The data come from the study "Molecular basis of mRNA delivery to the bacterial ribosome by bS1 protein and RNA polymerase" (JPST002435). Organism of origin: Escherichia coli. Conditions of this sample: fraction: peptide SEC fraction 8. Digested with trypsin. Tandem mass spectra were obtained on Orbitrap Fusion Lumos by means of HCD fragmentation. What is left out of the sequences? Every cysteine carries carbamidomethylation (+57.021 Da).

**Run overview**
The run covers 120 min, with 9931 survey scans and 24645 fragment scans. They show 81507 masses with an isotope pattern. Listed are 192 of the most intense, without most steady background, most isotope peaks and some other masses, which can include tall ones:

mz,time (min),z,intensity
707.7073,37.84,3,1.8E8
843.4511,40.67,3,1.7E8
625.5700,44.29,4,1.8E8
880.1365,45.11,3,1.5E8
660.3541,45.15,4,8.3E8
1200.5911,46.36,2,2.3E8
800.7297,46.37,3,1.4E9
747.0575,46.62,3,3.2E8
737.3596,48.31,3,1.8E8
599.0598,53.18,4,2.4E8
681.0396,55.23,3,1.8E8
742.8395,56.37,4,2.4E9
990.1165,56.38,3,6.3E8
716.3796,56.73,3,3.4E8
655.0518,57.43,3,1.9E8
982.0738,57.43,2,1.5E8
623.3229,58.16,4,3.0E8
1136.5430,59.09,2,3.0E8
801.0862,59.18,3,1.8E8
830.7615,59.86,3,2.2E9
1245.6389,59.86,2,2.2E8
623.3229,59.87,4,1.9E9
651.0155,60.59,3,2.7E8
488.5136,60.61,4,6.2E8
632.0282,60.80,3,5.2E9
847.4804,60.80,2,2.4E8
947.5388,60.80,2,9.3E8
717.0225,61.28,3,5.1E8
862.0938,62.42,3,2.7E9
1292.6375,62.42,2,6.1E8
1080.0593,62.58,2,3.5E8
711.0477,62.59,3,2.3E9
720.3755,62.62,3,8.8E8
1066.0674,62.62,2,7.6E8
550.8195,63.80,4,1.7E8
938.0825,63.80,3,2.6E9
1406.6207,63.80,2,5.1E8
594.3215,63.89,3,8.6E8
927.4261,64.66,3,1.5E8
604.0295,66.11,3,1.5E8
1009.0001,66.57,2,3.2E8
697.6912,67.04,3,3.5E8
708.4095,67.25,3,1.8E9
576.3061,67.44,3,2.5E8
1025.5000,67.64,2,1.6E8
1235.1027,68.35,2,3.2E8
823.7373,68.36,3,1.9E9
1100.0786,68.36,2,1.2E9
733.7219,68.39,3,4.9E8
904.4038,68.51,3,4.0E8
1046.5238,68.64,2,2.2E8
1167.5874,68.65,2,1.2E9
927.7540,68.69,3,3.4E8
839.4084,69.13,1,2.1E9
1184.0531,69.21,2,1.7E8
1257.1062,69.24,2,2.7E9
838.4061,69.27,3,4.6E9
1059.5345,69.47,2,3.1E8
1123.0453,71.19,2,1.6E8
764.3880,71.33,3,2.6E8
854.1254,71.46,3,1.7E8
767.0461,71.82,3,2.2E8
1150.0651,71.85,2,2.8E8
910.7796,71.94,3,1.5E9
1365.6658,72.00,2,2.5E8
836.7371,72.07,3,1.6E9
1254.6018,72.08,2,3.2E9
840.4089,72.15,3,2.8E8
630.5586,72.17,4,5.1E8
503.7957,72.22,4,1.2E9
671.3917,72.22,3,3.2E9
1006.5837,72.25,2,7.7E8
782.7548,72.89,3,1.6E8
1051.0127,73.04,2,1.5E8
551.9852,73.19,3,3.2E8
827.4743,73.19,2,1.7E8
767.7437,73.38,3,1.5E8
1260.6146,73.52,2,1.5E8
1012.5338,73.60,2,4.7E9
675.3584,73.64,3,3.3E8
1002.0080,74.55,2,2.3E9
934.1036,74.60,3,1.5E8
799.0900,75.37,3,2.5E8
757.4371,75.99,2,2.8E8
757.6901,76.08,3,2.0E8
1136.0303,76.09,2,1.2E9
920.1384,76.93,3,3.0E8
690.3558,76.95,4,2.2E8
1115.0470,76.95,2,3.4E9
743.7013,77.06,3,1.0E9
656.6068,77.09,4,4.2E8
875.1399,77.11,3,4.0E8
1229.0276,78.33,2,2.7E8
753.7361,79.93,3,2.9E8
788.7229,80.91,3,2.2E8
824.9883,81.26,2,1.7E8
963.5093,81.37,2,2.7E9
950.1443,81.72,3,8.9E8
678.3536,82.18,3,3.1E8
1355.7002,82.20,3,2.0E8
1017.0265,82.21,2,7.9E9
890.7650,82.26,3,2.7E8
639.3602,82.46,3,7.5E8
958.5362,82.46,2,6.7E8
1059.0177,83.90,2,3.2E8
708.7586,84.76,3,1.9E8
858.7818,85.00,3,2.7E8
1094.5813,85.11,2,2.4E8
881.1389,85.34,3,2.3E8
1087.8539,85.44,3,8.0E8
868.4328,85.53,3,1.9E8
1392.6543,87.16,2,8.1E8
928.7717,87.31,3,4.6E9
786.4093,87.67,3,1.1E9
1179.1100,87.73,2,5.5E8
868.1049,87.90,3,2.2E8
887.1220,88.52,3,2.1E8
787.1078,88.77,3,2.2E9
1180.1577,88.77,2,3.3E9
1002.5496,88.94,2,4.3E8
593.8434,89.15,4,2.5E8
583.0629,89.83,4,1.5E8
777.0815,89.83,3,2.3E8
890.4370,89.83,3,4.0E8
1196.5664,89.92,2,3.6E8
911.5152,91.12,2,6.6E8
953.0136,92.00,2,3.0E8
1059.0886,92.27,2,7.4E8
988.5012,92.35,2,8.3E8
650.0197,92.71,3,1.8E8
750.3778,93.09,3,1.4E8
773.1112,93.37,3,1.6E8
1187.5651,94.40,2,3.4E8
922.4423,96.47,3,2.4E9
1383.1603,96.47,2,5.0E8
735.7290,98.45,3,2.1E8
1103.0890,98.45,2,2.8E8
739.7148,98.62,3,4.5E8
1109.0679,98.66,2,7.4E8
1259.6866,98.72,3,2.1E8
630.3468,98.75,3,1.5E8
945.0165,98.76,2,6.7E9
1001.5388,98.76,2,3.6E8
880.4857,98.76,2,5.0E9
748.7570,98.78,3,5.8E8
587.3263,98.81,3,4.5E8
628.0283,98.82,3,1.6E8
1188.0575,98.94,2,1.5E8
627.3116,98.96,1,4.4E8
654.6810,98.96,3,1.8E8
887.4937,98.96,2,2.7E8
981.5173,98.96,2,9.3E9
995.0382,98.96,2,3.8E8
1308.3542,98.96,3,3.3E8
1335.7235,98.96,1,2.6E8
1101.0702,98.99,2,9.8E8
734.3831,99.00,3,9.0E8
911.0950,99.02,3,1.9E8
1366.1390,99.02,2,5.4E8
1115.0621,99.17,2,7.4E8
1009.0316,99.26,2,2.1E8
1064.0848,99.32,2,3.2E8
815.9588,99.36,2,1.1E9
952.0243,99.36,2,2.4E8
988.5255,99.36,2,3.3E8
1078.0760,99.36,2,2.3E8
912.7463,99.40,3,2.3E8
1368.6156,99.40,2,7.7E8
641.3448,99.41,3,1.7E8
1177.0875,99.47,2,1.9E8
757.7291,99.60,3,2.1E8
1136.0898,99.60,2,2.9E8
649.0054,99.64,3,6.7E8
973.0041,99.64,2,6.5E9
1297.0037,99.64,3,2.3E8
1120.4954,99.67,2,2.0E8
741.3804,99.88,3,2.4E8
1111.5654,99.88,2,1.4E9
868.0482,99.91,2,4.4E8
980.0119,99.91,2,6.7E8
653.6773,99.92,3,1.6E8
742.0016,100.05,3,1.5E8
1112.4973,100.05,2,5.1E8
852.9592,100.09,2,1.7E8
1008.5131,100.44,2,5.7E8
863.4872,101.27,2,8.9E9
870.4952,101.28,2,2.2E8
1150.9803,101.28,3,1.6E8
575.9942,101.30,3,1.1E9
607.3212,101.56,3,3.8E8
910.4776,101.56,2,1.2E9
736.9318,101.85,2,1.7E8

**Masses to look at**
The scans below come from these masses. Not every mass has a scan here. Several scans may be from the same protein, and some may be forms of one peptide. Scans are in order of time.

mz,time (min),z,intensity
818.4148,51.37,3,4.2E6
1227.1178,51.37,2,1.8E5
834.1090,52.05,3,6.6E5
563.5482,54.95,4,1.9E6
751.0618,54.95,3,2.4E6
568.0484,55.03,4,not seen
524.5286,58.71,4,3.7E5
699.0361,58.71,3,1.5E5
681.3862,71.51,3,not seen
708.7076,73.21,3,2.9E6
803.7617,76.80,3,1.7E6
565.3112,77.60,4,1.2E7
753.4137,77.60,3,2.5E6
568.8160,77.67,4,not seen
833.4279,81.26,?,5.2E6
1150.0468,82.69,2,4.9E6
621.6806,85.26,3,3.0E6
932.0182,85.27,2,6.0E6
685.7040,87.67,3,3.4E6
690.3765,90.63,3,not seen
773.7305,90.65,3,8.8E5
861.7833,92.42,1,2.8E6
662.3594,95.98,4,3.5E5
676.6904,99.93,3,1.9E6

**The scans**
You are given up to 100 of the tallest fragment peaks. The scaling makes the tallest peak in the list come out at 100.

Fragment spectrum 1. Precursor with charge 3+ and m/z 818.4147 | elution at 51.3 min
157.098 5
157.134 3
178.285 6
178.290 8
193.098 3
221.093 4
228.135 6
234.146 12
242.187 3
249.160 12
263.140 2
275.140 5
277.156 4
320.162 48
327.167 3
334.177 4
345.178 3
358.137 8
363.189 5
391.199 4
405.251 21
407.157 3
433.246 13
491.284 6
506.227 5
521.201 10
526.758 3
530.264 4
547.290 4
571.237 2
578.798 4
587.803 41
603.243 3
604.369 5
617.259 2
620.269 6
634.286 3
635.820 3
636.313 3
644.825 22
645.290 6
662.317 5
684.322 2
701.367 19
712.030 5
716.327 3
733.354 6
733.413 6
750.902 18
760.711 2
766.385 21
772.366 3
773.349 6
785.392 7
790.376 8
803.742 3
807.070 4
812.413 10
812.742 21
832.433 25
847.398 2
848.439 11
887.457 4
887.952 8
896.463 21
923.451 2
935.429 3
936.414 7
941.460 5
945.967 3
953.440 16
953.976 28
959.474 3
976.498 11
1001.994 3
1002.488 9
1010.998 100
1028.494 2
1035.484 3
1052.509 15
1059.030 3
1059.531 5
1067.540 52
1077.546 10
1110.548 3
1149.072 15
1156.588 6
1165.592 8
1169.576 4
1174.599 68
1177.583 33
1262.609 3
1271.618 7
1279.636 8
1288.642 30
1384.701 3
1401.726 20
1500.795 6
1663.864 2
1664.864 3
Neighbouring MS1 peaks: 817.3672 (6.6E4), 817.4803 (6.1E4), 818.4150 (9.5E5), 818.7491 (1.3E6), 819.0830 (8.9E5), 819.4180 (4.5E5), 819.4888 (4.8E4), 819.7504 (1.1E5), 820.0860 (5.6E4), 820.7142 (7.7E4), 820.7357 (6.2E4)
Sequences that fit:
  VGYINDQYVLNPTQDELKESK (0.99)
Protein: Polyribonucleotide nucleotidyltransferase (pnp, Q8X9M3)
Peak annotations: 157.098 -> b2, 193.098 -> internal GY-CO, 221.093 -> internal GY, 228.135 -> internal IN, 234.146 -> y2, 242.187 -> internal LK, 249.160 -> internal YI-CO, 263.140 -> internal YV, 277.156 -> internal YI, 320.162 -> b3, 327.167 -> internal PTQ, 334.177 -> internal GYI, 345.178 -> y3-H2O, 358.137 -> internal NDQ, 363.189 -> y3, 391.199 -> internal YIN, 405.251 -> a4, 407.157 -> internal DQY, 433.246 -> b4, 491.284 -> y4, 506.227 -> internal YIND, 521.201 -> internal NDQY, 530.264 -> b5-NH3, 547.290 -> b5, 571.237 -> internal PTQDE, 578.798 -> y10-H2O 2+, 587.803 -> y10 2+, 604.369 -> y5, 635.820 -> y11-H2O 2+, 636.313 -> y11-NH3 2+, 644.825 -> y11 2+, 645.290 -> b6-NH3, 662.317 -> b6, 684.322 -> internal PTQDEL, 701.367 -> y12 2+, 712.030 -> y18 3+, 733.413 -> y6, 750.902 -> y13 2+, 766.385 -> y19 3+, 772.366 -> b7-H2O, 773.349 -> b7-NH3, 785.392 -> y20 3+, 790.376 -> b7, 812.413 -> prec-H2O 3+, 812.742 -> prec-NH3 3+, 832.433 -> y14 2+, 848.439 -> y7, 887.457 -> y15-H2O 2+, 887.952 -> y15-NH3 2+, 896.463 -> y15 2+, 935.429 -> b8-H2O, 936.414 -> b8-NH3, 953.440 -> b8, 953.976 -> y16 2+, 959.474 -> y8-NH3, 976.498 -> y8, 1001.994 -> y17-H2O 2+, 1002.488 -> y17-NH3 2+, 1010.998 -> y17 2+, 1035.484 -> b9-NH3, 1052.509 -> b9, 1059.030 -> y18-NH3 2+, 1059.531 -> y9-H2O, 1067.540 -> y18 2+, 1077.546 -> y9, 1110.548 -> b19 2+, 1149.072 -> y19 2+, 1156.588 -> y10-H2O, 1165.592 -> b10, 1174.599 -> y10, 1177.583 -> y20 2+, 1262.609 -> b11-NH3, 1271.618 -> y11-NH3, 1279.636 -> b11, 1288.642 -> y11, 1384.701 -> y12-NH3, 1401.726 -> y12, 1500.795 -> y13, 1663.864 -> y14, 1664.864 -> y14 isotope

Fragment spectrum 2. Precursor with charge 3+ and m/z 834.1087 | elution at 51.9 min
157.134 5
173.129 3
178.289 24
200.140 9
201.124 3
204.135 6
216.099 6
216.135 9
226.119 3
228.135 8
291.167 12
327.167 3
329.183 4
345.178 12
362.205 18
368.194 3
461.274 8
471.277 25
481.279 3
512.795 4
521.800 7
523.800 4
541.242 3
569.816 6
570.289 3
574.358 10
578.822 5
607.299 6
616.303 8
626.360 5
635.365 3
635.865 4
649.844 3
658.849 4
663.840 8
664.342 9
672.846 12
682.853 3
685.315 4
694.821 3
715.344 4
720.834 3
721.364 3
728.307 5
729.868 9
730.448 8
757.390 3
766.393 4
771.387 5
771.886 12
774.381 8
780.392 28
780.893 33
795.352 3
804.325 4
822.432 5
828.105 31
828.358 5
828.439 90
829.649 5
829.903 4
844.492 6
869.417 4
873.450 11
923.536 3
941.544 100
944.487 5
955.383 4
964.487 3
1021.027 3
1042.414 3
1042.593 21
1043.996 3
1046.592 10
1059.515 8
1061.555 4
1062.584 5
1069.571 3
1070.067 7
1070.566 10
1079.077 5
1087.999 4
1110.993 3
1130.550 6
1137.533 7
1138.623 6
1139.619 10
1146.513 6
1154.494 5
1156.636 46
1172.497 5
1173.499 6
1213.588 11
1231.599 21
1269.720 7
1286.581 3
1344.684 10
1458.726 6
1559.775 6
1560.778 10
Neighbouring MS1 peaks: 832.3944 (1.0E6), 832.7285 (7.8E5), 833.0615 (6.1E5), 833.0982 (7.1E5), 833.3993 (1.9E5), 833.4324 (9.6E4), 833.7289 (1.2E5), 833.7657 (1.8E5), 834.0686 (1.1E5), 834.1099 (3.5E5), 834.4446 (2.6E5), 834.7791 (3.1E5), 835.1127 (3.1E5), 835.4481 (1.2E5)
Sequences that fit:
  ATPILM[Oxidation]AMGSELINAGGPGMGIRVK (0.35)
  ATPILMAM[Oxidation]GSELINAGGPGMGIRVK (0.25)
Protein: 3-sulfolactaldehyde reductase (yihU, P0A9V8), if the peptide is right
Peak annotations, assuming the first: 521.800 -> y11 2+, 578.822 -> y12 2+, 635.365 -> y13 2+, 635.865 -> y13 2+ isotope, 828.105 -> prec-H2O 3+, 1042.593 -> y11, 1139.619 -> y12-NH3, 1156.636 -> y12, 1269.720 -> y13

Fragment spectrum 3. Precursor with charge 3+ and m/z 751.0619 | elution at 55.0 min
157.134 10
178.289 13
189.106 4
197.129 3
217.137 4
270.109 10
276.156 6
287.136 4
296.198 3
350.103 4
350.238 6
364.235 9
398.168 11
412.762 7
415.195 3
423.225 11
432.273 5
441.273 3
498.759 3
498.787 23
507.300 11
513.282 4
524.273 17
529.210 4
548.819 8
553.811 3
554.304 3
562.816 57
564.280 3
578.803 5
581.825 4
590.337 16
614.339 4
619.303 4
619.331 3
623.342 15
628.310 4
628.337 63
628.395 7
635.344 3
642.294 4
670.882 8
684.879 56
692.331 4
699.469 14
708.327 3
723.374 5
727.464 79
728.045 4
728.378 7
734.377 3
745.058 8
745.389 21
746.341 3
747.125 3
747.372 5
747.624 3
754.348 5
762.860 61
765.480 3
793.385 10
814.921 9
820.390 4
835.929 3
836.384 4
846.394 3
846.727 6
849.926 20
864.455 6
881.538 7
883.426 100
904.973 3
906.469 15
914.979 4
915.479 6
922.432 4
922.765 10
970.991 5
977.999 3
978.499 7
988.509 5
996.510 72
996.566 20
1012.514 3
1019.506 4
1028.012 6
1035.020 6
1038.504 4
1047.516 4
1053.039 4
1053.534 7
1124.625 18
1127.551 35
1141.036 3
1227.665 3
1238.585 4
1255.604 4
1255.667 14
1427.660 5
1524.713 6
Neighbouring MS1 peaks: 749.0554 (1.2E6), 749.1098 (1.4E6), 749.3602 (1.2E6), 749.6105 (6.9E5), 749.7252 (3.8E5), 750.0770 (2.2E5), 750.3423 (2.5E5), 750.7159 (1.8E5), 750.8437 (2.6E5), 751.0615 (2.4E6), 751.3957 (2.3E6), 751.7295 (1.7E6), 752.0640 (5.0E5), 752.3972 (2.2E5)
Sequences that fit:
  FKRPVVPGDQMIMEVTFEK (0.99)
Protein: 3-hydroxyacyl-[acyl-carrier-protein] dehydratase FabZ (fabZ, P0A6Q8)
Peak annotations: 197.129 -> internal PV, 270.109 -> internal PGD, 276.156 -> y2, 296.198 -> internal PVV, 364.235 -> b6 2+, 398.168 -> internal PGDQ, 412.762 -> b7 2+, 423.225 -> y3, 432.273 -> b3, 441.273 -> b8 2+, 498.759 -> y8 2+, 498.787 -> b9 2+, 524.273 -> y4, 529.210 -> internal PGDQM, 553.811 -> b10-H2O 2+, 554.304 -> b10-NH3 2+, 562.816 -> b10 2+, 564.280 -> y9 2+, 619.303 -> y10-H2O 2+, 619.331 -> b11-H2O 2+, 623.342 -> y5, 628.310 -> y10 2+, 628.337 -> b11 2+, 628.395 -> b5, 642.294 -> internal PGDQMI, 684.879 -> b12 2+, 699.469 -> a6, 727.464 -> b6, 734.377 -> y6-H2O, 745.058 -> prec-H2O 3+, 745.389 -> prec-NH3 3+, 754.348 -> y13-NH3 2+, 762.860 -> y13 2+, 814.921 -> b14 2+, 864.455 -> b15 2+, 881.538 -> b8, 883.426 -> y7, 906.469 -> b16-NH3 2+, 914.979 -> b16 2+, 915.479 -> b16 2+ isotope, 978.499 -> y8-H2O, 988.509 -> b17 2+, 996.510 -> y8, 996.566 -> b9, 1053.039 -> b18 2+, 1053.534 -> b18 2+ isotope, 1124.625 -> b10, 1127.551 -> y9, 1227.665 -> a11, 1238.585 -> y10-NH3, 1255.604 -> y10, 1255.667 -> b11, 1427.660 -> y12, 1524.713 -> y13

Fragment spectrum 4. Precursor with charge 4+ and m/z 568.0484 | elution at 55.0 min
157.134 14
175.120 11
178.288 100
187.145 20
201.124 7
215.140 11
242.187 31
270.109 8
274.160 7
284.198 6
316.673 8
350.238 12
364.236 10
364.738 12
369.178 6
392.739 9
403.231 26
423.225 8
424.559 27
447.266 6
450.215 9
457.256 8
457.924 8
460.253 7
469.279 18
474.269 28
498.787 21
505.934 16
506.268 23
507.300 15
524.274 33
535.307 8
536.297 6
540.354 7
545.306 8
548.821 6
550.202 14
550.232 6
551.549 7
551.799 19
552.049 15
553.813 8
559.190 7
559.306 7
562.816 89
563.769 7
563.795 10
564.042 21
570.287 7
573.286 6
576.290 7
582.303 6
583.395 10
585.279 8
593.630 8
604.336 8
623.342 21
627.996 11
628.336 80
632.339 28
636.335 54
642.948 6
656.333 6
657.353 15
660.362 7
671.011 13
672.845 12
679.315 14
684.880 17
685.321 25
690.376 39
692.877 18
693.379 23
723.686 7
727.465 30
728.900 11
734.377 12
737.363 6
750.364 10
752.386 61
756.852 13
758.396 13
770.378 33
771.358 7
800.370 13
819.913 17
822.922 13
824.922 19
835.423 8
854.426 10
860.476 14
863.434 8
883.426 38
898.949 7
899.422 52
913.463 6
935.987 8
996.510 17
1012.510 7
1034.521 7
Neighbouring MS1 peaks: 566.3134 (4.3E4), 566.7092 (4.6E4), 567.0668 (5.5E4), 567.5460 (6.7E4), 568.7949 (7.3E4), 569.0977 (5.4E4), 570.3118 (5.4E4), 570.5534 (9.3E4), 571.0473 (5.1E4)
Sequences that fit:
  FKRPVVPGDQM[Oxidation]IMEVTFEK selected as M+2 (0.50)
  FKRPVVPGDQMIM[Oxidation]EVTFEK selected as M+2 (0.50)
Protein: 3-hydroxyacyl-[acyl-carrier-protein] dehydratase FabZ (fabZ, P0A6Q8)
Peak annotations, assuming the first: 270.109 -> internal PGD, 364.236 -> b6 2+, 364.738 -> b6 2+ isotope, 369.178 -> internal VPGD, 423.225 -> y3, 424.559 -> b11 3+, 498.787 -> b9 2+, 505.934 -> b13 3+, 506.268 -> y4-H2O, 524.274 -> y4, 551.549 -> prec-CH4SO 4+, 551.799 -> prec-CH4SO 4+ isotope, 552.049 -> prec-CH4SO 4+ 2nd isotope, 553.813 -> b10-H2O 2+, 562.816 -> b10 2+, 563.769 -> y9-NH3 2+, 623.342 -> y5, 636.335 -> b11 2+, 692.877 -> b12 2+, 693.379 -> b12 2+ isotope, 727.465 -> b6, 734.377 -> y6-H2O, 752.386 -> y6, 758.396 -> b13 2+, 822.922 -> b14 2+, 883.426 -> y7, 996.510 -> y8

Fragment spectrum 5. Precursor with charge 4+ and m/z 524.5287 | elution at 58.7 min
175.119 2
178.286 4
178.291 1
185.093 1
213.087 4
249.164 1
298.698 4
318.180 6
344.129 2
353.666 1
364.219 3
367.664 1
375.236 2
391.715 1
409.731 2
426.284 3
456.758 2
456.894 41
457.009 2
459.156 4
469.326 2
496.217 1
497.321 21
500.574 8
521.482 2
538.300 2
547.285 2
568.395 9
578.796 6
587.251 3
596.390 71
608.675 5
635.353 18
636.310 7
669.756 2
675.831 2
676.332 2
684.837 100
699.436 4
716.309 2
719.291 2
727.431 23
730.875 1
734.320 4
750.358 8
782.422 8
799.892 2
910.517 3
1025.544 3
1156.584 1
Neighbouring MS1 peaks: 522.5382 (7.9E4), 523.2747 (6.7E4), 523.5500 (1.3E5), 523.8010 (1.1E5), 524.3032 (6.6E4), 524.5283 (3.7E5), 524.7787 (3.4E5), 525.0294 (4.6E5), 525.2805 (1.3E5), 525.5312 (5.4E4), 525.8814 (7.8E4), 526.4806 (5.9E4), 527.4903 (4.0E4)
Sequences that fit:
  RGVLAVMPDMDKFPYTVR (0.99)
Protein: Polyribonucleotide nucleotidyltransferase (pnp, Q8X9M3)
Peak annotations: 175.119 -> y1, 185.093 -> internal PD-CO, 213.087 -> internal PD, 249.164 -> b5 2+, 298.698 -> b6 2+, 318.180 -> y5 2+, 344.129 -> internal MPD, 364.219 -> b7 2+, 375.236 -> y3, 391.715 -> y6 2+, 426.284 -> b4, 456.894 -> y11 3+, 459.156 -> internal PDMD, 469.326 -> a5, 497.321 -> b5, 500.574 -> y12 3+, 538.300 -> y4, 568.395 -> a6, 578.796 -> y9 2+, 587.251 -> internal PDMDK, 596.390 -> b6, 635.353 -> y5, 636.310 -> y10 2+, 675.831 -> y11-H2O 2+, 676.332 -> y11-H2O 2+ isotope, 684.837 -> y11 2+, 699.436 -> a7, 727.431 -> b7, 730.875 -> b13 2+, 734.320 -> internal PDMDKF, 750.358 -> y12 2+, 782.422 -> y6, 799.892 -> y13 2+, 910.517 -> y7, 1025.544 -> y8, 1156.584 -> y9

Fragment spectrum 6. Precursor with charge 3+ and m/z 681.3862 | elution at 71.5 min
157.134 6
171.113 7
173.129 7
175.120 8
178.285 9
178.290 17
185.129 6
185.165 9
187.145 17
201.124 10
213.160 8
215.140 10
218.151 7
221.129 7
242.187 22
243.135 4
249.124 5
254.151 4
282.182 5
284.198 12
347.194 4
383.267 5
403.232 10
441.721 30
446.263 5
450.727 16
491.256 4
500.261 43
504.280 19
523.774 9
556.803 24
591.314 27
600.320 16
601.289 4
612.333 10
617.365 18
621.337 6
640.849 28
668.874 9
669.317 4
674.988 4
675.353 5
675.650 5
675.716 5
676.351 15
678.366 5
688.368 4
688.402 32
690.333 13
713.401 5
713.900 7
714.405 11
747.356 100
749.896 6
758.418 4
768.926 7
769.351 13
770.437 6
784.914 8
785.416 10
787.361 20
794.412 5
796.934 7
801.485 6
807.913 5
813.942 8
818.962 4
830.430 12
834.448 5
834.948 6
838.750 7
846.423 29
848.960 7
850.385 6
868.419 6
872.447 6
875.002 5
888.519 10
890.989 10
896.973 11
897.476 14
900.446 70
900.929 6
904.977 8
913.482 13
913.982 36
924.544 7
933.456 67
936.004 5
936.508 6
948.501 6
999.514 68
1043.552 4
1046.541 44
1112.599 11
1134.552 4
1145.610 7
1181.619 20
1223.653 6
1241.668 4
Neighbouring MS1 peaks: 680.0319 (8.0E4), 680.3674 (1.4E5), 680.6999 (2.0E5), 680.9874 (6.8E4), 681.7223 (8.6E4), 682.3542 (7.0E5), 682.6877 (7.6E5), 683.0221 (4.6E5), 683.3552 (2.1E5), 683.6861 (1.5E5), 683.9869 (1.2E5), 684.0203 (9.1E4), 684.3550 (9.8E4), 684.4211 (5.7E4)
Sequences that fit:
  LSE[Methyl]KELPLTESLALTIDR (0.20)
  LSEKE[Methyl]LPLTESLALTIDR (0.20)
Protein: 2,3-bisphosphoglycerate-dependent phosphoglycerate mutase (gpmA, P62709), if the peptide is right
Peak annotations, assuming the first: 173.129 -> a2, 175.120 -> y1, 201.124 -> b2, 403.232 -> y3, 504.280 -> y4, 612.333 -> b11-H2O 2+, 617.365 -> y5, 621.337 -> b11 2+, 668.874 -> b12-H2O 2+, 675.716 -> prec-NH3 3+, 688.402 -> y6, 713.401 -> b13 2+, 713.900 -> b13 2+ isotope, 714.405 -> b6, 801.485 -> y7, 888.519 -> y8, 924.544 -> b8, 1223.653 -> b11-H2O, 1241.668 -> b11

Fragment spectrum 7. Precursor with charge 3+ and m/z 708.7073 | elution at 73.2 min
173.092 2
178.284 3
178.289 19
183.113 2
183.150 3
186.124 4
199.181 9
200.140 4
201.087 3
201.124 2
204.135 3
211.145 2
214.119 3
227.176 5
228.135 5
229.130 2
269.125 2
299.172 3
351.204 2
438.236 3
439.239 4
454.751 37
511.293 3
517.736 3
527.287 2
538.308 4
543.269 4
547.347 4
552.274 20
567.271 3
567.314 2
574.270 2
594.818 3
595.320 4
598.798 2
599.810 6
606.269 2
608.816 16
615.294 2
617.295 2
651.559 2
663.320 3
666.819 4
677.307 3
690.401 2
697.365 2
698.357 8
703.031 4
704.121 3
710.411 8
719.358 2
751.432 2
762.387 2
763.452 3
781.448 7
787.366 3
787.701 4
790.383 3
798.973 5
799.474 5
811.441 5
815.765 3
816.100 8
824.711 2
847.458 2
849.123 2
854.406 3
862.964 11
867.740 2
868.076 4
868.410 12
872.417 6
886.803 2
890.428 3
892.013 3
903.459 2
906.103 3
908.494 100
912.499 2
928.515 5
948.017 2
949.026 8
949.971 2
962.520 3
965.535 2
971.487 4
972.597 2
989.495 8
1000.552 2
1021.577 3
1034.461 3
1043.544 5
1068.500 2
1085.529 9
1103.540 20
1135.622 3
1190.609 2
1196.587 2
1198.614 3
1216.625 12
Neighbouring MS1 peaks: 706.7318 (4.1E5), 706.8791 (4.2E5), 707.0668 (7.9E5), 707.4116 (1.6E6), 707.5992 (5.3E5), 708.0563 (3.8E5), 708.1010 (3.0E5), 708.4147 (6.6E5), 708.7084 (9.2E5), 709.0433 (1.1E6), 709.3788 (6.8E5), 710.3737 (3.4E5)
Sequences that fit:
  LLKE[Methyl]EGYSFDFAYTSVLK (0.20)
  LLKEE[Methyl]GYSFDFAYTSVLK (0.20)
Protein: 2,3-bisphosphoglycerate-dependent phosphoglycerate mutase (gpmA, P62709), if the peptide is right
Peak annotations, assuming the first: 199.181 -> a2, 227.176 -> b2, 547.347 -> y5, 598.798 -> b10 2+, 663.320 -> b11-H2O 2+, 703.031 -> prec-NH3 3+, 710.411 -> y6, 781.448 -> y7, 847.458 -> b7, 928.515 -> y8, 989.495 -> b17 2+, 1043.544 -> y9, 1190.609 -> y10, 1196.587 -> b10

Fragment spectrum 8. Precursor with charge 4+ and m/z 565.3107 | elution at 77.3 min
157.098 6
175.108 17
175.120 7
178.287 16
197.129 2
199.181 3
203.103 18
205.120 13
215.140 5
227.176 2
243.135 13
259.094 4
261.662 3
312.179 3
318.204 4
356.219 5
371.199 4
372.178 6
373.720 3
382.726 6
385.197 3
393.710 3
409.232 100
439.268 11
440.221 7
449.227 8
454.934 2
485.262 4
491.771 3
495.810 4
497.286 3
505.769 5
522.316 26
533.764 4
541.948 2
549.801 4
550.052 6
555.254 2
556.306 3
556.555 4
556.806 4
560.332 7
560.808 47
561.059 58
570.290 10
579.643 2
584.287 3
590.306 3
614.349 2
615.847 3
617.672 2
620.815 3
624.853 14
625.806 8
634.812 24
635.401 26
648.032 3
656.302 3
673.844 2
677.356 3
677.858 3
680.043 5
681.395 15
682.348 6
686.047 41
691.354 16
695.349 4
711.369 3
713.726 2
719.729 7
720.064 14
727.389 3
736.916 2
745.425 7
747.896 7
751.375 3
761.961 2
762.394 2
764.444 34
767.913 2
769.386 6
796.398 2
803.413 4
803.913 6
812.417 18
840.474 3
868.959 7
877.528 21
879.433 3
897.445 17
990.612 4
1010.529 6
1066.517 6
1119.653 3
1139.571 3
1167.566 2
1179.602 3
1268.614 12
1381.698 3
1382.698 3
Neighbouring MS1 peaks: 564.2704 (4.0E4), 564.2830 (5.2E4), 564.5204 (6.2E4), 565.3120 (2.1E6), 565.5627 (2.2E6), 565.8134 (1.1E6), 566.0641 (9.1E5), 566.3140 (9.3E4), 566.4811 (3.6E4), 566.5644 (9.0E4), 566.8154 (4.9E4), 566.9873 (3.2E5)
Sequences that fit:
  TTNTHTLQIEEILELLPHR (0.99)
Protein: 3-hydroxyacyl-[acyl-carrier-protein] dehydratase FabZ (fabZ, P0A6Q8)
Peak annotations: 175.108 -> a2, 175.120 -> y1, 197.129 -> internal TL-H2O, 199.181 -> internal IL-CO, 203.103 -> b2, 205.120 -> y3 2+, 215.140 -> internal TL, 227.176 -> internal IL, 243.135 -> internal IE, 259.094 -> internal EE, 261.662 -> y4 2+, 312.179 -> y2, 318.204 -> y5 2+, 356.219 -> internal EIL, 372.178 -> internal IEE, 373.720 -> y6-H2O 2+, 382.726 -> y6 2+, 385.197 -> b7 2+, 409.232 -> y3, 439.268 -> y7 2+, 440.221 -> b8-H2O 2+, 449.227 -> b8 2+, 485.262 -> internal IEEI, 495.810 -> y8 2+, 497.286 -> y12 3+, 505.769 -> b9 2+, 522.316 -> y4, 555.254 -> b5, 560.332 -> y9 2+, 560.808 -> prec-H2O 4+, 561.059 -> prec-NH3 4+, 570.290 -> b10 2+, 614.349 -> y15 3+, 615.847 -> y10-H2O 2+, 624.853 -> y10 2+, 625.806 -> b11-H2O 2+, 634.812 -> b11 2+, 635.401 -> y5, 648.032 -> y16 3+, 656.302 -> b6, 681.395 -> y11 2+, 682.348 -> b12-H2O 2+, 686.047 -> y17 3+, 691.354 -> b12 2+, 719.729 -> y18 3+, 720.064 -> y18 3+ isotope, 736.916 -> y12-NH3 2+, 745.425 -> y12 2+, 747.896 -> b13 2+, 751.375 -> b7-H2O, 764.444 -> y6, 769.386 -> b7, 803.413 -> b14-H2O 2+, 803.913 -> b14-H2O 2+ isotope, 812.417 -> b14 2+, 868.959 -> b15 2+, 877.528 -> y7, 879.433 -> b8-H2O, 897.445 -> b8, 990.612 -> y8, 1010.529 -> b9, 1119.653 -> y9, 1139.571 -> b10, 1268.614 -> b11, 1381.698 -> b12, 1382.698 -> b12 isotope

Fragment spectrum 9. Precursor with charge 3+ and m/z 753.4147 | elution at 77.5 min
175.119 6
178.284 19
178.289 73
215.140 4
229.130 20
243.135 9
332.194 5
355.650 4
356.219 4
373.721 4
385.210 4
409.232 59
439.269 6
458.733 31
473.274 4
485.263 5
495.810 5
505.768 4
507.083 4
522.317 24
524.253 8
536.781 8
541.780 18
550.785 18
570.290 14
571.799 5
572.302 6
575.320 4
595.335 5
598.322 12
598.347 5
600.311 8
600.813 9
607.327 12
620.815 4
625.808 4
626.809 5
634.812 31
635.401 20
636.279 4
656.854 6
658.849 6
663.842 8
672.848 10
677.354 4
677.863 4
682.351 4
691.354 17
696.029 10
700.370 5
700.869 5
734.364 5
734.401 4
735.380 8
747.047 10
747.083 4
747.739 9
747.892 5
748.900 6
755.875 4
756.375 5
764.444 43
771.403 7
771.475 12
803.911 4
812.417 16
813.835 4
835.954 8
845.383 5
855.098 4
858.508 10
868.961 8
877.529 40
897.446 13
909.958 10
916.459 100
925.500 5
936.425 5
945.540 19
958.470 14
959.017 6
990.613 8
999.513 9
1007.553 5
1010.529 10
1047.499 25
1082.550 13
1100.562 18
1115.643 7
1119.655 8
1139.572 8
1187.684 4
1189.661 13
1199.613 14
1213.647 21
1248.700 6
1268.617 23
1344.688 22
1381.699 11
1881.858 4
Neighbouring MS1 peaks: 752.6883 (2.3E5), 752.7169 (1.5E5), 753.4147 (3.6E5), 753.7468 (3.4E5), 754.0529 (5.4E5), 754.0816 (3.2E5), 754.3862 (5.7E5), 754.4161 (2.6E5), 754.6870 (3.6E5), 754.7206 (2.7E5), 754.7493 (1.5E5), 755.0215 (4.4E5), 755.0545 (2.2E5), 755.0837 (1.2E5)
Same neutral mass as scan 8, in a different charge state and at about the same time. Shared peaks include that scan's y4, y5, y6, y7, y7 2+, y8, y8 2+ and y9.
Sequences that fit:
  TTNTHTLQIEEILELLPHR (0.99)
Protein: 3-hydroxyacyl-[acyl-carrier-protein] dehydratase FabZ (fabZ, P0A6Q8)
Peak annotations: 175.119 -> y1, 356.219 -> internal EIL, 373.721 -> y6-H2O 2+, 409.232 -> y3, 439.269 -> y7 2+, 485.263 -> internal IEEI, 495.810 -> y8 2+, 505.768 -> b9 2+, 522.317 -> y4, 570.290 -> b10 2+, 625.808 -> b11-H2O 2+, 634.812 -> b11 2+, 635.401 -> y5, 682.351 -> b12-H2O 2+, 691.354 -> b12 2+, 747.739 -> prec-NH3 3+, 747.892 -> b13 2+, 764.444 -> y6, 803.911 -> b14-NH3 2+, 812.417 -> b14 2+, 868.961 -> b15 2+, 877.529 -> y7, 897.446 -> b8, 925.500 -> b16 2+, 990.613 -> y8, 1010.529 -> b9, 1119.655 -> y9, 1139.572 -> b10, 1248.700 -> y10, 1268.617 -> b11, 1381.699 -> b12
Likely also present: RLMEEEGILAGISSGAAVAAALK [z=3] - 771.475 -> y9, 845.383 -> b7, 858.508 -> y10, 945.540 -> y11, 958.470 -> b8, 1115.643 -> y13, 1199.613 -> b11

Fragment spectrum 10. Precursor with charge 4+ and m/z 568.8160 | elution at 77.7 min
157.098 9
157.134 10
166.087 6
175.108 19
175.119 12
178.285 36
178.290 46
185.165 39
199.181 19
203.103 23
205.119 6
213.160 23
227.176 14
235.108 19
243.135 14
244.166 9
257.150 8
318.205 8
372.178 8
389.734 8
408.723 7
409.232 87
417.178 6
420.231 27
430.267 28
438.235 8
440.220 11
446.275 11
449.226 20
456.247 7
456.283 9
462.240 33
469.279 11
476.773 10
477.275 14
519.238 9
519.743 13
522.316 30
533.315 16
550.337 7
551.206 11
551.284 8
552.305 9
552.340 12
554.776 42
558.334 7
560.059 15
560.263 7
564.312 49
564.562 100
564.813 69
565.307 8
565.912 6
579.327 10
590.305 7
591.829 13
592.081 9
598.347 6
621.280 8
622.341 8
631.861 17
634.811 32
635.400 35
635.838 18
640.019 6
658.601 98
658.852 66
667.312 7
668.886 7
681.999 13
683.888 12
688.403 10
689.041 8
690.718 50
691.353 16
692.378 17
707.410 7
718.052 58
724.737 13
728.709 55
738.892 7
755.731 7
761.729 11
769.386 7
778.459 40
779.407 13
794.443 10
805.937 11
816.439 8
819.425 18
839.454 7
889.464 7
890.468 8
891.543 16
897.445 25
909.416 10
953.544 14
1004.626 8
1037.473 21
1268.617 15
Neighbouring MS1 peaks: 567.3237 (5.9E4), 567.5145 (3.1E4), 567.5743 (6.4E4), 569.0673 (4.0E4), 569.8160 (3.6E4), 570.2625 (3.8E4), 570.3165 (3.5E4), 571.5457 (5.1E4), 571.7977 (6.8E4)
Against scan 9, the neutral mass is about 14.01 Da heavier. Recurring here: scan 9's b8, b11, b11 2+, b12 2+, y1, y3, y4 and y5. Moved by the same mass, divided by the ion's charge: scan 9's b14 2+ to 819.425, y6 to 778.459, y7 to 891.543, y7 2+ to 446.275, y8 to 1004.626.
Sequences that fit:
  TTNTHTLQIEEILE[Methyl]LLPHR (0.90)
Protein: 3-hydroxyacyl-[acyl-carrier-protein] dehydratase FabZ (fabZ, P0A6Q8)
Peak annotations: 175.108 -> a2, 175.119 -> y1, 203.103 -> b2, 205.119 -> y3 2+, 318.205 -> y5 2+, 372.178 -> internal IEE, 389.734 -> y6 2+, 409.232 -> y3, 440.220 -> b8-H2O 2+, 446.275 -> y7 2+, 449.226 -> b8 2+, 456.283 -> internal TLQI, 522.316 -> y4, 558.334 -> y9-H2O 2+, 564.312 -> prec-H2O 4+, 564.562 -> prec-NH3 4+, 564.813 -> prec-NH3 4+ isotope, 631.861 -> y10 2+, 634.811 -> b11 2+, 635.400 -> y5, 688.403 -> y11 2+, 690.718 -> y17 3+, 691.353 -> b12 2+, 738.892 -> b13-H2O 2+, 769.386 -> b7, 778.459 -> y6, 819.425 -> b14 2+, 891.543 -> y7, 897.445 -> b8, 1004.626 -> y8, 1268.617 -> b11

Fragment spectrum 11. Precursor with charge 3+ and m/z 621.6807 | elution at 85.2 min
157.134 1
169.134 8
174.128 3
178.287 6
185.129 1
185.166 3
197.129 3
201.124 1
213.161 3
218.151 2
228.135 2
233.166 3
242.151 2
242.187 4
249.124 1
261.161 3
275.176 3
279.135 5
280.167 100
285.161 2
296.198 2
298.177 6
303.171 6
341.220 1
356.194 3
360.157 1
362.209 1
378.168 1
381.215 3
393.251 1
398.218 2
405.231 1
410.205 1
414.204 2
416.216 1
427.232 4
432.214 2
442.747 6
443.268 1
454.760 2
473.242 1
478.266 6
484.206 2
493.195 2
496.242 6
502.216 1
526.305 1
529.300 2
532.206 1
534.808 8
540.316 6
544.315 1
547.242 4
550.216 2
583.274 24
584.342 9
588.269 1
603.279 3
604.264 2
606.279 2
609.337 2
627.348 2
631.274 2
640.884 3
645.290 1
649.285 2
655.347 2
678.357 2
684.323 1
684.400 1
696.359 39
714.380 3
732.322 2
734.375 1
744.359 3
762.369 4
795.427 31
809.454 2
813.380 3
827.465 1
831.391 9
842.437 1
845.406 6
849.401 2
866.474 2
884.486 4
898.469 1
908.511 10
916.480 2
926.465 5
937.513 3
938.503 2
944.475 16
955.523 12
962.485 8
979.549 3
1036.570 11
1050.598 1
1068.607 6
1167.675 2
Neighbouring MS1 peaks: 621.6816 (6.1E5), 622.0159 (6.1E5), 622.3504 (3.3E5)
Sequences that fit:
  INQALSSIGALVLSDYAK (0.99)
Protein: Bifunctional protein HldE (hldE, Q7AAQ7)
Peak annotations: 201.124 -> y2-NH3, 218.151 -> y2, 228.135 -> b2, 242.151 -> internal IGA, 341.220 -> internal GALV, 356.194 -> b3, 381.215 -> y3, 398.218 -> y7 2+, 410.205 -> b4-NH3, 427.232 -> b4, 454.760 -> y8 2+, 496.242 -> y4, 540.316 -> b5, 583.274 -> y5, 609.337 -> b6-H2O, 627.348 -> b6, 696.359 -> y6, 714.380 -> b7, 795.427 -> y7, 809.454 -> b8-H2O, 827.465 -> b8, 866.474 -> b9-H2O, 884.486 -> b9, 908.511 -> y8, 937.513 -> b10-H2O, 938.503 -> b10-NH3, 955.523 -> b10, 979.549 -> y9, 1036.570 -> y10, 1050.598 -> b11-H2O, 1068.607 -> b11, 1167.675 -> b12

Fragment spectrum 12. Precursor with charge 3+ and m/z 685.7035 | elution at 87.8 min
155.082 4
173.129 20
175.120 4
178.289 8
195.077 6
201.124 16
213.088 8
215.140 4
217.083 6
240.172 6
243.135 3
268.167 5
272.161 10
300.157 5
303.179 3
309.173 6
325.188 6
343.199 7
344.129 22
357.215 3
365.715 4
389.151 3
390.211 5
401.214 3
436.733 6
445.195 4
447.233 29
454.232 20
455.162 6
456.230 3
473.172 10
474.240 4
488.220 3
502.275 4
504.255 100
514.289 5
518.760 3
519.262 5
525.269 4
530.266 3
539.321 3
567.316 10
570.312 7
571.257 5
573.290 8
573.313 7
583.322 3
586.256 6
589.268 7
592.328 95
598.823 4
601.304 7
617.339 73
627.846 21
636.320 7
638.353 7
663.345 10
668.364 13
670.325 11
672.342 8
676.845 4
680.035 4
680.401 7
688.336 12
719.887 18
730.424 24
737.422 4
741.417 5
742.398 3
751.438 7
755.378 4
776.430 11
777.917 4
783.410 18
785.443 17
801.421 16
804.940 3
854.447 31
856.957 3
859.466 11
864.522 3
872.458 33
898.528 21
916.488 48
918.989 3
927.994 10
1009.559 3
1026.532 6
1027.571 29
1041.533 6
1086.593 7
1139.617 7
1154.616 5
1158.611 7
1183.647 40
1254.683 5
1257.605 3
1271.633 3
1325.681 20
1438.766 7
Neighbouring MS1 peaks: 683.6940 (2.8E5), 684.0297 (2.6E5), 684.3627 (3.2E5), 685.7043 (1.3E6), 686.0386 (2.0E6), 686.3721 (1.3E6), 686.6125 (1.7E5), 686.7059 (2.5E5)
Sequences that fit:
  TVAAMDVLAPGIGEIIGGSQR (0.99)
Protein: Asparagine--tRNA ligase (asnS, P0A8M0)
Peak annotations: 155.082 -> internal PG, 173.129 -> a2, 175.120 -> y1, 201.124 -> b2, 215.140 -> internal EI-CO, 243.135 -> internal EI, 268.167 -> internal PGI, 272.161 -> b3, 300.157 -> internal IGE, 303.179 -> y2, 309.173 -> y6 2+, 325.188 -> b4-H2O, 343.199 -> b4, 365.715 -> y7 2+, 389.151 -> internal AAMD, 390.211 -> y3, 447.233 -> y4, 454.232 -> internal PGIGE, 456.230 -> b5-H2O, 474.240 -> b5, 504.255 -> y5, 567.316 -> internal PGIGEI, 571.257 -> b6-H2O, 583.322 -> y12-H2O 2+, 589.268 -> b6, 592.328 -> y12 2+, 617.339 -> y6, 627.846 -> y13 2+, 670.325 -> b7-H2O, 680.035 -> prec-NH3 3+, 688.336 -> b7, 730.424 -> y7, 783.410 -> b8-H2O, 801.421 -> b8, 854.447 -> b9-H2O, 856.957 -> y17 2+, 859.466 -> y8, 872.458 -> b9, 916.488 -> y9, 918.989 -> y19-H2O 2+, 927.994 -> y19 2+, 1026.532 -> b11, 1086.593 -> y11, 1139.617 -> b12, 1183.647 -> y12, 1254.683 -> y13, 1325.681 -> b14, 1438.766 -> b15

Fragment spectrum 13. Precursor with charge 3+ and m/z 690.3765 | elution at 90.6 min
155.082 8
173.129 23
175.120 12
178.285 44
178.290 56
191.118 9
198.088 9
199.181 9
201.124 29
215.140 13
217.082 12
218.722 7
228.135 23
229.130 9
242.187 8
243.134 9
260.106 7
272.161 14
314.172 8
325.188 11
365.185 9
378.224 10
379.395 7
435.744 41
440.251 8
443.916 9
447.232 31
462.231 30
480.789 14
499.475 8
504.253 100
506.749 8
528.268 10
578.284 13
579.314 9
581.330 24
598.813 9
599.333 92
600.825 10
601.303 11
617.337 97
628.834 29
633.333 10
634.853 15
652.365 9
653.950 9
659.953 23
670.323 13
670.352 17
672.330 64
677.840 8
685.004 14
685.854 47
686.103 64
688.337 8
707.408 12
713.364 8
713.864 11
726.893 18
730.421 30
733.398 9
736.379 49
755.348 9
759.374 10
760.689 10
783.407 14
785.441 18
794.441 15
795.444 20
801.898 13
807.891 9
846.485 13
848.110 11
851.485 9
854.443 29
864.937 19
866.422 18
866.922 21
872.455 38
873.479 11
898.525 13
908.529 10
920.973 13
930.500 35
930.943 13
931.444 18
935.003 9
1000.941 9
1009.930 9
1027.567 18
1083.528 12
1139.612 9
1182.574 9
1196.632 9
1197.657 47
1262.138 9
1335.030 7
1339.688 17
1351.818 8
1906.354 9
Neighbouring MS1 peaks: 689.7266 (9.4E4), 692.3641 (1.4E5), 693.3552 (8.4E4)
Compared with scan 12, this peptide measures about 14.02 Da heavier. The peaks in common include that scan's b7, b9, b12, y1, y4, y5, y6 and y7. Moved by the same mass, divided by the ion's charge: that scan's b14 to 1339.688, y8 to 873.479, y9 to 930.500, y12 to 1197.657, y12 2+ to 599.333.
Sequences that fit:
  TVAAMDVLAPGIGE[Methyl]IIGGSQR (0.90)
Protein: Asparagine--tRNA ligase (asnS, P0A8M0)
Peak annotations: 173.129 -> a2, 175.120 -> y1, 201.124 -> b2, 228.135 -> internal GIG, 272.161 -> b3, 314.172 -> internal IGE[Methyl], 325.188 -> b4-H2O, 447.232 -> y4, 504.253 -> y5, 581.330 -> internal PGIGE[Methyl]I, 599.333 -> y12 2+, 617.337 -> y6, 634.853 -> y13 2+, 670.323 -> b7-H2O, 688.337 -> b7, 730.421 -> y7, 783.407 -> b8-H2O, 854.443 -> b9-H2O, 872.455 -> b9, 873.479 -> y8, 930.500 -> y9, 935.003 -> y19 2+, 1139.612 -> b12, 1196.632 -> b13, 1197.657 -> y12, 1339.688 -> b14

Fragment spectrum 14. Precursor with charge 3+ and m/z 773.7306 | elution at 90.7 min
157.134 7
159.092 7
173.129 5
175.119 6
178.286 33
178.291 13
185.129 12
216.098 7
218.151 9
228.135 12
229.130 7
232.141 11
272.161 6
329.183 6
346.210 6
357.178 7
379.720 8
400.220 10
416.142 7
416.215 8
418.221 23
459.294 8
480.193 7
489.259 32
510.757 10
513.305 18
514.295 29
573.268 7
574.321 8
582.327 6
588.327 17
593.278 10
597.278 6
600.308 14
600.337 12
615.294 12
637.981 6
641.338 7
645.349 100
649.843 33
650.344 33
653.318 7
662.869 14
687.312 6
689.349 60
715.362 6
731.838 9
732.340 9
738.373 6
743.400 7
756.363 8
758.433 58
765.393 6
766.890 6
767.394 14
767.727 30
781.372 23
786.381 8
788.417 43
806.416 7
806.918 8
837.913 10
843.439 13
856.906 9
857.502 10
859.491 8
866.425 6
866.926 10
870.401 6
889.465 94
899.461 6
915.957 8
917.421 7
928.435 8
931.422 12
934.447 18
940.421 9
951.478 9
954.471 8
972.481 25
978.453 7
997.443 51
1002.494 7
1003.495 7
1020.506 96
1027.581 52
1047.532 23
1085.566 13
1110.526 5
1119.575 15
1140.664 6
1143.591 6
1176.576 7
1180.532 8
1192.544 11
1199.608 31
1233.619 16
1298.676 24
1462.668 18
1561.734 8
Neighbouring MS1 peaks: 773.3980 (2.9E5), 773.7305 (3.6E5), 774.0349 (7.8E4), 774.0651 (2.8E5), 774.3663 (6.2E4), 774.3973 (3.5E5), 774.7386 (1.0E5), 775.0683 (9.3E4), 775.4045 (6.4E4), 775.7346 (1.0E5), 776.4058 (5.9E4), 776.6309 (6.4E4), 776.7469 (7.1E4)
Sequences that fit:
  AGGMYLNQVIENGDVLGVAWGR (0.90)
Protein: Uncharacterized transcriptional regulator YjhU (yjhU, P39356)
Peak annotations: 159.092 -> W immonium, 175.119 -> y1, 228.135 -> internal GVA, 232.141 -> y2, 357.178 -> internal IEN, 379.720 -> y7 2+, 416.142 -> internal ENGD, 418.221 -> y3, 480.193 -> b5, 489.259 -> y4, 588.327 -> y5, 593.278 -> b6, 645.349 -> y6, 758.433 -> y7, 767.727 -> prec-H2O 3+, 857.502 -> y8, 917.421 -> b9-NH3, 934.447 -> b9, 1047.532 -> b10, 1143.591 -> y11, 1176.576 -> b11, 1462.668 -> b14, 1561.734 -> b15
Likely also present: LASQLSGWELNVMTVDDLQAK [z=3] - 185.129 -> b2, 218.151 -> y2, 272.161 -> b3, 346.210 -> y3, 400.220 -> b4, 459.294 -> y4, 513.305 -> b5, 574.321 -> y5, 600.337 -> b6, 689.349 -> y6, 788.417 -> y7, 843.439 -> b8, 889.465 -> y8, 972.481 -> b9, 1020.506 -> y9, 1085.566 -> b10, 1119.575 -> y10, 1199.608 -> b11, 1233.619 -> y11, 1298.676 -> b12

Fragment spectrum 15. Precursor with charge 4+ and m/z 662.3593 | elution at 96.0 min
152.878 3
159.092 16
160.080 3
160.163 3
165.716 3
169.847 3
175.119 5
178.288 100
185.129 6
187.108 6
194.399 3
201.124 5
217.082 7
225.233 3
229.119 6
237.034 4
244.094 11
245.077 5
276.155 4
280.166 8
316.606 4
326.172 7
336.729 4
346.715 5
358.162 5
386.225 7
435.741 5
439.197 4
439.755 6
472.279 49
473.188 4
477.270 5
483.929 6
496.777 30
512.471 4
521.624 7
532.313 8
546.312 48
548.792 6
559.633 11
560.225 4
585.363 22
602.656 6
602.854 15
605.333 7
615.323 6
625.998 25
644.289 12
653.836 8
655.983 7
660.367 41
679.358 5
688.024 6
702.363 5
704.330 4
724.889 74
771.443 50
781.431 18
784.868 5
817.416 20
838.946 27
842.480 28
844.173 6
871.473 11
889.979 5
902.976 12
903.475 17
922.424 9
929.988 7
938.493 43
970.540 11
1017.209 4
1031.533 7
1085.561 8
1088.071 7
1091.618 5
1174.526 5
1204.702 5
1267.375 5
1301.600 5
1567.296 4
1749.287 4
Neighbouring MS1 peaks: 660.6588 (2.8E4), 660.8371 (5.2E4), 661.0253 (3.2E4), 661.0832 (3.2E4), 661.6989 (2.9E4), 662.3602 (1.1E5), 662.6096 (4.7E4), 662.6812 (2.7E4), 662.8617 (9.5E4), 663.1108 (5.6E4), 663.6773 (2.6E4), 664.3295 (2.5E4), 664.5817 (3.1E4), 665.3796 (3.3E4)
Sequences that fit:
  RAIHTLWNVLDELDQAWLPVEK (0.99)
Protein: 2,3-bisphosphoglycerate-dependent phosphoglycerate mutase (gpmA, P62709)
Peak annotations: 159.092 -> W immonium, 185.129 -> internal AI, 201.124 -> internal LD-CO, 217.082 -> internal DE-CO, 229.119 -> internal LD, 244.094 -> internal DQ, 245.077 -> internal DE, 276.155 -> y2, 326.172 -> internal PVE, 346.715 -> b6 2+, 358.162 -> internal LDE, 386.225 -> y6 2+, 439.755 -> b7 2+, 472.279 -> y4, 473.188 -> internal DELD, 496.777 -> b8 2+, 546.312 -> b9 2+, 559.633 -> b14 3+, 585.363 -> y5, 602.854 -> b10 2+, 625.998 -> b16 3+, 660.367 -> b11 2+, 688.024 -> b17 3+, 724.889 -> b12 2+, 771.443 -> y6, 781.431 -> b13 2+, 838.946 -> b14 2+, 842.480 -> y7, 902.976 -> b15 2+, 903.475 -> b15 2+ isotope, 929.988 -> b16-NH3 2+, 938.493 -> b16 2+, 970.540 -> y8, 1031.533 -> b17 2+, 1085.561 -> y9, 1088.071 -> b18 2+, 1091.618 -> b9, 1204.702 -> b10

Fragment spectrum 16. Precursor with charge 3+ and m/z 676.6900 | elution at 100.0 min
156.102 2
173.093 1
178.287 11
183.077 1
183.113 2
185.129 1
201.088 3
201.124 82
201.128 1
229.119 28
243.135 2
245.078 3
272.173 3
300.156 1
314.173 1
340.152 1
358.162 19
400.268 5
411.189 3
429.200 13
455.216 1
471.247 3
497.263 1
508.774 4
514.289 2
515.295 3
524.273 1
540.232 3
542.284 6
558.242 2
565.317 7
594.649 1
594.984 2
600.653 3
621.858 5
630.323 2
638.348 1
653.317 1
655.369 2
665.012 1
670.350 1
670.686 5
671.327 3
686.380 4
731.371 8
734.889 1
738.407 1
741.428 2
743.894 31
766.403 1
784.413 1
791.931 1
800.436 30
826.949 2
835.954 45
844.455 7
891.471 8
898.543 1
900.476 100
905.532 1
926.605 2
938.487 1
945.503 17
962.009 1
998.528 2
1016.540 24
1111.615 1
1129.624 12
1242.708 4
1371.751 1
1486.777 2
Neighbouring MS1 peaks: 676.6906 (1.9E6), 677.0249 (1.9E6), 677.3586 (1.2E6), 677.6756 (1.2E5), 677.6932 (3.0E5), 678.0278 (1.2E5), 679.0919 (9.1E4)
Sequences that fit:
  DIEALDELLATLTDDKPR (0.99)
Protein: 7-carboxy-7-deazaguanine synthase (queE, P64555)
Peak annotations: 173.093 -> internal AT, 183.077 -> internal EA-H2O, 185.129 -> internal AL, 201.088 -> internal EA, 201.124 -> a2, 229.119 -> b2, 243.135 -> internal IE, 245.078 -> internal DE, 272.173 -> y2, 300.156 -> internal ALD, 314.173 -> internal IEA, 340.152 -> b3-H2O, 358.162 -> b3, 400.268 -> y3, 411.189 -> b4-H2O, 429.200 -> b4, 471.247 -> internal LDEL, 508.774 -> y9 2+, 514.289 -> a5, 515.295 -> y4, 524.273 -> b5-H2O, 542.284 -> b5, 565.317 -> y10 2+, 600.653 -> y16 3+, 621.858 -> y11 2+, 630.323 -> y5, 638.348 -> y17 3+, 670.686 -> prec-H2O 3+, 686.380 -> y12 2+, 731.371 -> y6, 734.889 -> y13-H2O 2+, 743.894 -> y13 2+, 800.436 -> y14 2+, 826.949 -> y15-H2O 2+, 835.954 -> y15 2+, 844.455 -> y7, 891.471 -> y16-H2O 2+, 900.476 -> y16 2+, 945.503 -> y8, 998.528 -> y9-H2O, 1016.540 -> y9, 1111.615 -> y10-H2O, 1129.624 -> y10, 1242.708 -> y11, 1371.751 -> y12, 1486.777 -> y13

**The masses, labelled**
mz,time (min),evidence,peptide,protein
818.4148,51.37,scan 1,VGYINDQYVLNPTQDELKESK,pnp
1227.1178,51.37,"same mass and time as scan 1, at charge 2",VGYINDQYVLNPTQDELKESK,pnp
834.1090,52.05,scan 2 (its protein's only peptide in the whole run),ATPILM[Oxidation]AMGSELINAGGPGMGIRVK (only a guess),"yihU, if the peptide is right (rests on one peptide)"
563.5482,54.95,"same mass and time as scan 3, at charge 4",FKRPVVPGDQMIMEVTFEK,fabZ
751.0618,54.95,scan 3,FKRPVVPGDQMIMEVTFEK,fabZ
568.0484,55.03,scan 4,FKRPVVPGDQM[Oxidation]IMEVTFEK selected as M+2 (site uncertain),fabZ
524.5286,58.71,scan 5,RGVLAVMPDMDKFPYTVR,pnp
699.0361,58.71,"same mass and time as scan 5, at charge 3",RGVLAVMPDMDKFPYTVR,pnp
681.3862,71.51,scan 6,LSE[Methyl]KELPLTESLALTIDR (only a guess),"gpmA, if the peptide is right"
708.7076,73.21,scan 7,LLKE[Methyl]EGYSFDFAYTSVLK (only a guess),"gpmA, if the peptide is right"
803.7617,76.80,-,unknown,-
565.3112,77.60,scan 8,TTNTHTLQIEEILELLPHR,fabZ
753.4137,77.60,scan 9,TTNTHTLQIEEILELLPHR,fabZ
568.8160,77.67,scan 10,TTNTHTLQIEEILE[Methyl]LLPHR,fabZ
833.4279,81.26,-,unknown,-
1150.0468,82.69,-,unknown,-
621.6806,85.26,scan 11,INQALSSIGALVLSDYAK,hldE
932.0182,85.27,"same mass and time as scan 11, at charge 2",INQALSSIGALVLSDYAK,hldE
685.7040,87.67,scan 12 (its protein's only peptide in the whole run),TVAAMDVLAPGIGEIIGGSQR,asnS (rests on one peptide)
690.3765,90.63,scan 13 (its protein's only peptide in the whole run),TVAAMDVLAPGIGE[Methyl]IIGGSQR,asnS (rests on one peptide)
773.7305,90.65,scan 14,AGGMYLNQVIENGDVLGVAWGR,yjhU
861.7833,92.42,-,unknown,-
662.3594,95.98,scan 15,RAIHTLWNVLDELDQAWLPVEK,gpmA
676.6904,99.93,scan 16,DIEALDELLATLTDDKPR,queE

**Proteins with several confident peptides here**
- Scans 1 and 5: 2 peptides of Polyribonucleotide nucleotidyltransferase (pnp, Q8X9M3). These scans cover residues 154-174 and 409-426 of its 711 residues.
- Scans 3, 4, 8, 9 and 10: 2 peptides of 3-hydroxyacyl-[acyl-carrier-protein] dehydratase FabZ (fabZ, P0A6Q8). These scans cover residues 2-20 and 101-119 of its 151 residues.